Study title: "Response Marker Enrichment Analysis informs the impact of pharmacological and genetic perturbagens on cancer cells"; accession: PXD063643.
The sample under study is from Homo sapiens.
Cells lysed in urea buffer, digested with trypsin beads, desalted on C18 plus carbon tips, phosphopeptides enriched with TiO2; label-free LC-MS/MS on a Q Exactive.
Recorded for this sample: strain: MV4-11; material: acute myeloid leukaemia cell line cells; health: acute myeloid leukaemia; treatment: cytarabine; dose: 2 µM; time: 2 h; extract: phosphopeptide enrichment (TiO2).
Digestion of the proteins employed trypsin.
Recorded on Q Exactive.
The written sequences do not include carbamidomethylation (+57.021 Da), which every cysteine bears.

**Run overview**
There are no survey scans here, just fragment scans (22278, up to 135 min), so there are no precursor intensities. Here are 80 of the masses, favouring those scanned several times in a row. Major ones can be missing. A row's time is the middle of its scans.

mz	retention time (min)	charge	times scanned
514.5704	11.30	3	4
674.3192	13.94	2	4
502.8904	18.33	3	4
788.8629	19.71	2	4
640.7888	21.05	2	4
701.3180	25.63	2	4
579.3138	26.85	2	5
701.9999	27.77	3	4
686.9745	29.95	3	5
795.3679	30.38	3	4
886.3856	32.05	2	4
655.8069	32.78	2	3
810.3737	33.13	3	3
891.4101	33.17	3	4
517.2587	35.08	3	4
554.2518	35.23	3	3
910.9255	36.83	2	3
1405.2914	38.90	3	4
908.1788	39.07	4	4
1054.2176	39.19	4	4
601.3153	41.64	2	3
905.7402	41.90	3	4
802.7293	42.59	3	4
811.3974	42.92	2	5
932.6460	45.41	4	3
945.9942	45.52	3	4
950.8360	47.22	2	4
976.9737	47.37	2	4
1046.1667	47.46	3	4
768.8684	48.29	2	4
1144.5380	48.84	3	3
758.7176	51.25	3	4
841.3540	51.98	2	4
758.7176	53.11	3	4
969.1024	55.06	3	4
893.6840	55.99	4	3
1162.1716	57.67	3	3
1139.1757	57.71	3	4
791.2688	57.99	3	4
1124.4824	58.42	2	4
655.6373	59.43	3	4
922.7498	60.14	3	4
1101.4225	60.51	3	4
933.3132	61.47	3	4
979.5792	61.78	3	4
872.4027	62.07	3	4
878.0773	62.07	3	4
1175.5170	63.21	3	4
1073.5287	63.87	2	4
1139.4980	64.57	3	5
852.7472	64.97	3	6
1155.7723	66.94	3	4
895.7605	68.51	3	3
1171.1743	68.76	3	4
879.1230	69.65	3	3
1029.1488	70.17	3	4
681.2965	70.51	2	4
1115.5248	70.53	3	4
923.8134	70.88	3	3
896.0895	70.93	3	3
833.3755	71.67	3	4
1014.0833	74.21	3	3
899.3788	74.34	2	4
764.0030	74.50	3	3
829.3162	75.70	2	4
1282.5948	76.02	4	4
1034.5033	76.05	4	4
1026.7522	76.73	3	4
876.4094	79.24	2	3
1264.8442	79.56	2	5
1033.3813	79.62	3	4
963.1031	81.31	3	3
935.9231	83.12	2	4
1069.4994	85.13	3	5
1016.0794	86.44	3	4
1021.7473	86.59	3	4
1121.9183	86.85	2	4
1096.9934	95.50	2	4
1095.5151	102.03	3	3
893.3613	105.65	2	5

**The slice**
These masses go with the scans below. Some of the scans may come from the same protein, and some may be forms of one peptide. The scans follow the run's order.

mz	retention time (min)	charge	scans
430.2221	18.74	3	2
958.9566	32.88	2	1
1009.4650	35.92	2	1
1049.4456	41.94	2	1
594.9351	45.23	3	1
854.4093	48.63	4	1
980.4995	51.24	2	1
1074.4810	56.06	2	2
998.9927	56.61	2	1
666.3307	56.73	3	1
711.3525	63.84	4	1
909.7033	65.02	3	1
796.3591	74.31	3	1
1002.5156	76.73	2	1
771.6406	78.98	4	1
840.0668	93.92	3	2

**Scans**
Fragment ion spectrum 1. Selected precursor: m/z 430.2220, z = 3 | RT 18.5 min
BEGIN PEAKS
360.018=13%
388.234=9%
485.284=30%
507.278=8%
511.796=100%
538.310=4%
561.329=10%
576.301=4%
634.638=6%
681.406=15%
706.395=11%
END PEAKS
Proposed peptide: S[+79.9663]VGQRPVPGVGR
Confidence in the match: 90%
Source protein: Unconventional myosin-If (MYO1F, O00160)
Peak assignments: y4 = 388.234 | y5 = 485.284 | y7 = 681.406 | y10++ = 511.796 | y11++ = 561.329 | b7-H3PO4 = 706.395

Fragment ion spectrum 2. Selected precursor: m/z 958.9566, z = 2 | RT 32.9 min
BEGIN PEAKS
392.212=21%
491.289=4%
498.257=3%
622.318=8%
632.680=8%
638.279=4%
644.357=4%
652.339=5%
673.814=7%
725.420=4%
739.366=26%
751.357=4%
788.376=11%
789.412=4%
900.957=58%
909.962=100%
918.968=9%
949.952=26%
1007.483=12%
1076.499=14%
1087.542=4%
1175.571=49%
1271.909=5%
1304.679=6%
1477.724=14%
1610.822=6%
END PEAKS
Proposed peptide: ELVSSKVS[+79.9663]GAQEMVSSAK
Confidence in the match: 99%
Source protein: Perilipin-3 (PLIN3, O60664)
Peak assignments: y4 = 392.212 | y5 = 491.289 | y6 = 622.318 | y7 = 751.357 | y10 = 1007.483 | b6 = 644.357 | y11-H3PO4 = 1076.499 | y12-H3PO4 = 1175.571 | y13-H3PO4++ = 652.339 | y15-H3PO4 = 1477.724 | y15-H3PO4++ = 739.366 | b5-H2O = 498.257 | b7-H2O = 725.420 | prec-H3PO4++ = 909.962 | prec-H2O++ = 949.952

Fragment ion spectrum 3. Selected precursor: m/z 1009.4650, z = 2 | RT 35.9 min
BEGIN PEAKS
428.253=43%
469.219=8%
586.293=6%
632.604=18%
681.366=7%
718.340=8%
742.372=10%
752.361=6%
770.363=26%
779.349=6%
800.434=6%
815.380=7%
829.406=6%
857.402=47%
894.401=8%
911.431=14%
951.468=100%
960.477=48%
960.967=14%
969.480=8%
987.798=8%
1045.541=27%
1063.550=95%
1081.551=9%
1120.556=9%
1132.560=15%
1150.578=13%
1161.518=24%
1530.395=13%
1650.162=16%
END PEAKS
Proposed peptide: AMVSPFHSPPSTPSS[+79.9663]PGVR
Confidence in the match: 80%
Source protein: CapZ-interacting protein (RCSD1, Q6JBY9), if the peptide is right
Peak assignments: y4 = 428.253 | y7 = 779.349 | y11 = 1161.518 | y15++ = 815.380 | b7 = 770.363 | b8 = 857.402 | y7-H3PO4 = 681.366 | y11-H3PO4 = 1063.550 | y12-H3PO4 = 1150.578 | b7-H2O = 752.361 | a7 = 742.372 | a8 = 829.406 | prec-H3PO4++ = 960.477 | int(SPFH) = 469.219

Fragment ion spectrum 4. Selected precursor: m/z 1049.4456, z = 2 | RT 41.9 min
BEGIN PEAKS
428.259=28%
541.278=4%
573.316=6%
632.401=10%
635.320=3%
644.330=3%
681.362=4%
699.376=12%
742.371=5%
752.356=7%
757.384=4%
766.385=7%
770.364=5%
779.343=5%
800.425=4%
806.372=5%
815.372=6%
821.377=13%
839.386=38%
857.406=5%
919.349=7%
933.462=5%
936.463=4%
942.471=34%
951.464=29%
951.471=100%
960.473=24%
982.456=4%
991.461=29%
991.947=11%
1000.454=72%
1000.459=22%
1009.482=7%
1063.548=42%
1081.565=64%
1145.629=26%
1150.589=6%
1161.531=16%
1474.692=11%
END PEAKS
Proposed peptide: AMVSPFHS[+79.9663]PPS[+79.9663]TPSSPGVR
Confidence in the match: 35%
Lower-ranked matches: AMVS[+79.9663]PFHSPPS[+79.9663]TPSSPGVR 25%; AMVS[+79.9663]PFHS[+79.9663]PPSTPSSPGVR 15%; AMVSPFHS[+79.9663]PPST[+79.9663]PSSPGVR 5%
Positional isomers that this scan does not fully resolve.
Source protein: CapZ-interacting protein (RCSD1, Q6JBY9), if the peptide is right
Peak assignments under the best match: y4 = 428.259 | y7 = 699.376 | y8 = 800.425 | y11 = 1161.531 | b7 = 770.364 | y7-H2O = 681.362 | y11-H3PO4 = 1063.548 | y15-H3PO4++ = 806.372 | b7-H2O = 752.356 | b8-H3PO4 = 839.386 | b8-H2O = 919.349 | a7 = 742.371 | prec-H3PO4++ = 1000.459

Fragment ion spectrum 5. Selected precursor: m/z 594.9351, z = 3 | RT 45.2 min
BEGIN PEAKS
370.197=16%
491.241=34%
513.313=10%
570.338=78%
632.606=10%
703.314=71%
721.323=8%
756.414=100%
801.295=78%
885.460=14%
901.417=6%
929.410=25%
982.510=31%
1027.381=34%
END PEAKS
Proposed peptide: [-17.0265]-QRPGS[+79.9663]PDPEWGLQPR
Confidence in the match: 90%
Source protein: Transmembrane protein C16orf54 (C16orf54, Q6UWD8)
Peak assignments: y4 = 513.313 | y5 = 570.338 | y6 = 756.414 | y7 = 885.460 | y8 = 982.510 | b7 = 801.295 | b9 = 1027.381 | y6-NH3++ = 370.197 | b5-H3PO4 = 491.241 | b7-H3PO4 = 703.314 | b9-H3PO4 = 929.410

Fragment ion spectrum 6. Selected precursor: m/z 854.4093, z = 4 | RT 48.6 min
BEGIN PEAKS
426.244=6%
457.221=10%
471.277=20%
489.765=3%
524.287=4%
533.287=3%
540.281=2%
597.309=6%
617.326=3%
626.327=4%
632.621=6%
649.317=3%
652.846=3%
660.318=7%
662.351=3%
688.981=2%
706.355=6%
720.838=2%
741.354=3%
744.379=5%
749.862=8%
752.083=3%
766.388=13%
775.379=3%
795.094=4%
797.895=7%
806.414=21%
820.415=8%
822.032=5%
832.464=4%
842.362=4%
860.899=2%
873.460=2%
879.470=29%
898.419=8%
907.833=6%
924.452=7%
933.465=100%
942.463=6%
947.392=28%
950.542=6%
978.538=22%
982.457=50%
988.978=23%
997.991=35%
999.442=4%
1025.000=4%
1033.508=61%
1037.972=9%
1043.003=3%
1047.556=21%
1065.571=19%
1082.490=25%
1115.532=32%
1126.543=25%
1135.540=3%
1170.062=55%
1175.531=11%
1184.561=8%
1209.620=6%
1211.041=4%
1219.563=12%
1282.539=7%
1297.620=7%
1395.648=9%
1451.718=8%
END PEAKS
Proposed peptide: EGRPPATGLVSWAEPEQRPEASVQFGS[+79.9663]PQAR
Confidence in the match: 90%
Source protein: Transmembrane protein C16orf54 (C16orf54, Q6UWD8)
Peak assignments: y4 = 471.277 | y7 = 842.362 | y17++ = 982.457 | y19++ = 1082.490 | y20++ = 1175.531 | b8 = 766.388 | b9 = 879.470 | b10 = 978.538 | b10++ = 489.765 | b11 = 1065.571 | b11++ = 533.287 | b12++ = 626.327 | b14 = 1451.718 | y5-H3PO4 = 540.281 | y6-H3PO4 = 597.309 | y7-H3PO4 = 744.379 | y15-H3PO4++ = 820.415 | y15-NH3++ = 860.899 | y17-H3PO4++ = 933.465 | y18-H3PO4++ = 997.991 | y18-H2O++ = 1037.972 | y19-H3PO4++ = 1033.508 | y20-H3PO4++ = 1126.543 | y21-H3PO4++ = 1170.062 | y25-NH3++ = 1395.648 | b11-H2O = 1047.556 | b11-H2O++ = 524.287 | b12-H2O++ = 617.326 | b13-H2O++ = 652.846 | a10 = 950.542

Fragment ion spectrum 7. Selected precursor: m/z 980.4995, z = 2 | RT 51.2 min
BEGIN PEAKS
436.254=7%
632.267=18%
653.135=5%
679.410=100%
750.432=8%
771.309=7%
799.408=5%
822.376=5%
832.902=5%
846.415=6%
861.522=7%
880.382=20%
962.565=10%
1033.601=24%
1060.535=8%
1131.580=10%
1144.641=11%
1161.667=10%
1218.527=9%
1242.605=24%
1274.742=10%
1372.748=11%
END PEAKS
Proposed peptide: FQSPQIQATIS[+79.9663]PPLQPK
Confidence in the match: 98%
Source protein: ATP-dependent RNA helicase DHX29 (DHX29, Q7Z478)
Peak assignments: y6 = 679.410 | y7 = 846.415 | y9 = 1060.535 | y10 = 1131.580 | y12 = 1372.748 | y14++ = 799.408 | y8-H3PO4 = 861.522 | y9-H3PO4 = 962.565 | y10-H3PO4 = 1033.601 | y11-H3PO4 = 1161.667 | y11-NH3 = 1242.605 | y12-H3PO4 = 1274.742 | y14-H3PO4++ = 750.432 | int(PPLQ) = 436.254

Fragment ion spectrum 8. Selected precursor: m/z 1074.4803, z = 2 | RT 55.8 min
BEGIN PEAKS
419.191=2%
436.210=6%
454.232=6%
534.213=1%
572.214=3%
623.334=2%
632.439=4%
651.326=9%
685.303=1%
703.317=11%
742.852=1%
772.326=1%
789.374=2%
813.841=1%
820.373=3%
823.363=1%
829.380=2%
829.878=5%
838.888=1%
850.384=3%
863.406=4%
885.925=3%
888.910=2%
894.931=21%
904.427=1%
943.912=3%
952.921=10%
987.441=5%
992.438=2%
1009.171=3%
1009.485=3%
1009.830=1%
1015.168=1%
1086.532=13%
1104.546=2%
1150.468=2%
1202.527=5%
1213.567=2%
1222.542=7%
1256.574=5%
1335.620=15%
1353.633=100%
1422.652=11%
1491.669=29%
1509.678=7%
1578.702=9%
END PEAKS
Proposed peptide: GSVPLSSS[+79.9663]PPATHFPDETEI
Confidence in the match: 75%
Lower-ranked matches: GSVPLSS[+79.9663]SPPATHFPDETEI 10%
Positional isomers that this scan does not fully resolve.
Source protein: DNA topoisomerase 2-alpha (TOP2A, P11388)
Peak assignments under the best match: y6 = 703.317 | y7 = 850.384 | y8 = 987.441 | y11 = 1256.574 | y12 = 1353.633 | y17++ = 952.921 | y6-H2O = 685.303 | y12-H2O = 1335.620 | y13-H3PO4 = 1422.652 | y14-H3PO4 = 1509.678 | y17-H2O++ = 943.912 | int(PPATHF) = 651.326

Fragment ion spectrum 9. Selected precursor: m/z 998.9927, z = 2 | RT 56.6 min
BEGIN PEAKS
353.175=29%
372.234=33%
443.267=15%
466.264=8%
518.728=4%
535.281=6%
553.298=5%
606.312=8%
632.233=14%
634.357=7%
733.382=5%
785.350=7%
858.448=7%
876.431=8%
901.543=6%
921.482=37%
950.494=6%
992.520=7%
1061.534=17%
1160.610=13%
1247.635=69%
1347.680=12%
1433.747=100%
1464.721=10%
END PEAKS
Proposed peptide: PSPAISVSVS[+79.9663]APAFYAPQK
Confidence in the match: 95%
Source protein: Zyxin (ZYX, Q15942)
Peak assignments: y4 = 443.267 | y8 = 921.482 | y9 = 992.520 | b5 = 466.264 | b6 = 553.298 | y10-H3PO4 = 1061.534 | y11-H3PO4 = 1160.610 | y12-H3PO4 = 1247.635 | y14-H3PO4 = 1433.747 | b6-H2O = 535.281 | b7-H2O = 634.357

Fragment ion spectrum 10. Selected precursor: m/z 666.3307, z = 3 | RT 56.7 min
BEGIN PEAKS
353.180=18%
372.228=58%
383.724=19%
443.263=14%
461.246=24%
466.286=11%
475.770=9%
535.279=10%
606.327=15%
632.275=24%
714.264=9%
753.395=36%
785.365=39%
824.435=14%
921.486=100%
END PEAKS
Proposed peptide: PSPAISVS[+79.9663]VSAPAFYAPQK
Confidence in the match: 30%
Lower-ranked matches: PSPAIS[+79.9663]VSVSAPAFYAPQK 25%; PS[+79.9663]PAISVSVSAPAFYAPQK 20%; PSPAISVSVS[+79.9663]APAFYAPQK 15%
Positional isomers that this scan does not fully resolve.
Source protein: Zyxin (ZYX, Q15942)
Peak assignments under the best match: y3 = 372.228 | y4 = 443.263 | y5 = 606.327 | y6 = 753.395 | y7 = 824.435 | y8 = 921.486 | y8++ = 461.246 | b4 = 353.180

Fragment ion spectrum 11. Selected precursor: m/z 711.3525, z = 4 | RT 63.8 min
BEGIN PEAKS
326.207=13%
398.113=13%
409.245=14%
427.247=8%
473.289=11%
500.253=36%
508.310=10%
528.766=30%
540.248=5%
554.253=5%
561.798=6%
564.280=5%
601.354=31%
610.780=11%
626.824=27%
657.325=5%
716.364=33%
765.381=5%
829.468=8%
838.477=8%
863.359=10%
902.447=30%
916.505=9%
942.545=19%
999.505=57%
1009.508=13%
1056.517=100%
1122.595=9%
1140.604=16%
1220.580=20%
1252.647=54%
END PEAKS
Proposed peptide: [+42.0106]-ALVTVSRS[+79.9663]PPGSGASTPVGPWDQAVQR
Confidence in the match: 65%
Lower-ranked matches: [+42.0106]-ALVTVS[+79.9663]RSPPGSGASTPVGPWDQAVQR 10%; [+42.0106]-ALVT[+79.9663]VSRSPPGSGASTPVGPWDQAVQR 5%
Positional isomers that this scan does not fully resolve.
Source protein: Protein phosphatase Slingshot homolog 3 (SSH3, Q8TE77)
Peak assignments under the best match: y4 = 473.289 | y6 = 716.364 | y7 = 902.447 | y8 = 999.505 | y8++ = 500.253 | y9 = 1056.517 | y9++ = 528.766 | y11 = 1252.647 | y11++ = 626.824 | b3 = 326.207 | b4 = 427.247 | b4-H2O = 409.245 | b5-H2O = 508.310 | b8-H3PO4 = 838.477 | b13-H2O++ = 657.325

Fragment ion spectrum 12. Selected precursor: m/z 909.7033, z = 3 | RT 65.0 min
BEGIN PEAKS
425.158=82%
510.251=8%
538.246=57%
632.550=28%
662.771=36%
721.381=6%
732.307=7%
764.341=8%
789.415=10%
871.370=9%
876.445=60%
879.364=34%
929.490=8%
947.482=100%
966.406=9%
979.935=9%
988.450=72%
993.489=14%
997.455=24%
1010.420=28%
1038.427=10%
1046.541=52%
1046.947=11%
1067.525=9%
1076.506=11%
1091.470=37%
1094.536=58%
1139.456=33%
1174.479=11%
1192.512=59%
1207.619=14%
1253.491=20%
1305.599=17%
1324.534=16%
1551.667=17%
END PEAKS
Proposed peptide: [+42.0106]-MNHLPEDMENALTGSQS[+79.9663]S[+79.9663]HASLR
Confidence in the match: 25%
Lower-ranked matches: [+42.0106]-MNHLPEDMENALTGSQS[+79.9663]SHAS[+79.9663]LR 15%; [+42.0106]-MNHLPEDMENALTGS[+79.9663]QSS[+79.9663]HASLR 15%; [+42.0106]-MNHLPEDMENALTGSQSS[+79.9663]HAS[+79.9663]LR 15%
Positional isomers that this scan does not fully resolve.
Source protein: STARD3 N-terminal-like protein (STARD3NL, O95772), if the peptide is right
Peak assignments under the best match: b3 = 425.158 | b4 = 538.246 | b6 = 764.341 | b7 = 879.364 | b8 = 1010.420 | b9 = 1139.456 | b10 = 1253.491 | b11 = 1324.534 | b11++ = 662.771 | y10-H3PO4 = 1091.470 | y11-H3PO4 = 1192.512 | y12-H3PO4 = 1305.599 | a4 = 510.251

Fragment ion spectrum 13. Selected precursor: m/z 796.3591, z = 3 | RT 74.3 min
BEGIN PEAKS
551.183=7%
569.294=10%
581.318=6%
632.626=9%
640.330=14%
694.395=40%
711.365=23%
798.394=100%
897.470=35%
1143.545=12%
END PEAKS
Proposed peptide: VAS[+79.9663]M[+15.9949]PLISSTCDMVSAAYASTK with an M+1 precursor
Confidence in the match: 20%
Lower-ranked matches: VASM[+15.9949]PLISS[+79.9663]TCDMVSAAYASTK with an M+1 precursor 20%; VASM[+15.9949]PLIS[+79.9663]STCDMVSAAYASTK with an M+1 precursor 20%; VAS[+79.9663]MPLISSTCDM[+15.9949]VSAAYASTK with an M+1 precursor 20%
Positional isomers that this scan does not fully resolve.
Source protein: Perilipin-3 (PLIN3, O60664), if the peptide is right
Peak assignments under the best match: y5 = 569.294 | y6 = 640.330 | y7 = 711.365 | y8 = 798.394 | y9 = 897.470 | y11 = 1143.545

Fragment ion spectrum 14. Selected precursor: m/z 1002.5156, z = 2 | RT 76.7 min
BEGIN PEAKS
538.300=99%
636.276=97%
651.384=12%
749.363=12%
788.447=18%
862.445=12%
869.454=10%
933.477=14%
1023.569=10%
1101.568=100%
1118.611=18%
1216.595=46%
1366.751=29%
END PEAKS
Proposed peptide: LQANLTFDPAALLPGAS[+79.9663]PK
Confidence in the match: 90%
Source protein: CapZ-interacting protein (RCSD1, Q6JBY9)
Peak assignments: y6 = 636.276 | y7 = 749.363 | y8 = 862.445 | y9 = 933.477 | y11 = 1101.568 | y12 = 1216.595 | y6-H3PO4 = 538.300 | y7-H3PO4 = 651.384 | y12-H3PO4 = 1118.611 | y14-H3PO4 = 1366.751

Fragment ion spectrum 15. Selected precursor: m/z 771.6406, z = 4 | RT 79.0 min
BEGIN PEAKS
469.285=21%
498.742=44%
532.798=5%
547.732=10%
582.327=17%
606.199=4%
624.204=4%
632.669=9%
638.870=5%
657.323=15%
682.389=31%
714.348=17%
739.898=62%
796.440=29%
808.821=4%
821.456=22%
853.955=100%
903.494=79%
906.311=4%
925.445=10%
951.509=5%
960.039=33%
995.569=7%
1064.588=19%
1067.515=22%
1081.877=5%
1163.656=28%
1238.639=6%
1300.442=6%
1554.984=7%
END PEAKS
Proposed peptide: T[+79.9663]PESFLGPNAALVDLDSLVSRPGPTPPGAK
Confidence in the match: 85%
Lower-ranked matches: TPES[+79.9663]FLGPNAALVDLDSLVSRPGPTPPGAK 10%
Positional isomers that this scan does not fully resolve.
Source protein: Epsin-1 (EPN1, Q9Y6I3)
Peak assignments under the best match: y5 = 469.285 | y9 = 821.456 | y11 = 1064.588 | y11++ = 532.798 | y12 = 1163.656 | y12++ = 582.327 | y13++ = 638.870 | y14++ = 682.389 | y15++ = 739.898 | y16++ = 796.440 | y17++ = 853.955 | y18++ = 903.494 | y19++ = 960.039 | y20++ = 995.569 | y19-NH3++ = 951.509 | b5-H2O = 624.204 | b6-H3PO4 = 657.323 | b7-H3PO4 = 714.348 | b9-H3PO4 = 925.445 | b11-H3PO4 = 1067.515

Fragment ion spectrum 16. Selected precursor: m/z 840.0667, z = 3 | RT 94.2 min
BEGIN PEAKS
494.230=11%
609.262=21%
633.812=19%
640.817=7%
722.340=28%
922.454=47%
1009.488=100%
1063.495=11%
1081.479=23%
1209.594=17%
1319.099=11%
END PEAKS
Proposed peptide: EKVS[+79.9663]SIDLEIDSLSSLLDDMTK
Confidence in the match: 45%
Lower-ranked matches: EKVSS[+79.9663]IDLEIDSLSSLLDDMTK 45%
Positional isomers that this scan does not fully resolve.
Source protein: Zyxin (ZYX, Q15942)
Peak assignments under the best match: y4 = 494.230 | y5 = 609.262 | y6 = 722.340 | y8 = 922.454 | y9 = 1009.488 | y11 = 1209.594 | b9 = 1081.479

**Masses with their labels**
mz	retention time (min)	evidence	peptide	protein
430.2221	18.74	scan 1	S[+79.9663]VGQRPVPGVGR	MYO1F
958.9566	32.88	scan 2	ELVSSKVS[+79.9663]GAQEMVSSAK	PLIN3
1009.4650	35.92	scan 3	AMVSPFHSPPSTPSS[+79.9663]PGVR (uncertain)	RCSD1, if the peptide is right
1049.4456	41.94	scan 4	AMVSPFHS[+79.9663]PPS[+79.9663]TPSSPGVR (only a guess)	RCSD1, if the peptide is right
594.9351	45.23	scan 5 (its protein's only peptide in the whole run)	[-17.0265]-QRPGS[+79.9663]PDPEWGLQPR	C16orf54 (rests on one peptide)
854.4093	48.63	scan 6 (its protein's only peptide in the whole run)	EGRPPATGLVSWAEPEQRPEASVQFGS[+79.9663]PQAR	C16orf54 (rests on one peptide)
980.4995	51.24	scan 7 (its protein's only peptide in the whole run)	FQSPQIQATIS[+79.9663]PPLQPK	DHX29 (rests on one peptide)
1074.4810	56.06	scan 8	GSVPLSSS[+79.9663]PPATHFPDETEI (site uncertain)	TOP2A
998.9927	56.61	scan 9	PSPAISVSVS[+79.9663]APAFYAPQK	ZYX
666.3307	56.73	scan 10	PSPAISVS[+79.9663]VSAPAFYAPQK (site uncertain)	ZYX
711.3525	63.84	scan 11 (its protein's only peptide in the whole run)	[+42.0106]-ALVTVSRS[+79.9663]PPGSGASTPVGPWDQAVQR (site uncertain)	SSH3 (rests on one peptide)
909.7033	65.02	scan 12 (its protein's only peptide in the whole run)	[+42.0106]-MNHLPEDMENALTGSQS[+79.9663]S[+79.9663]HASLR (only a guess)	STARD3NL, if the peptide is right (rests on one peptide)
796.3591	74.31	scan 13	VAS[+79.9663]M[+15.9949]PLISSTCDMVSAAYASTK with an M+1 precursor (only a guess)	PLIN3, if the peptide is right
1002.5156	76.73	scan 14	LQANLTFDPAALLPGAS[+79.9663]PK	RCSD1
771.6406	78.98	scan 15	T[+79.9663]PESFLGPNAALVDLDSLVSRPGPTPPGAK (site uncertain)	EPN1
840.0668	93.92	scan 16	EKVS[+79.9663]SIDLEIDSLSSLLDDMTK (site uncertain)	ZYX

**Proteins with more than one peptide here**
- Scans 5 and 6: 2 peptides of Transmembrane protein C16orf54 (C16orf54, Q6UWD8). These scans cover residues 158-188 and 190-204 of its 224 residues.
- Scans 9, 10 and 16: 2 peptides of Zyxin (ZYX, Q15942). These scans cover residues 6-24 and 139-160 of its 572 residues.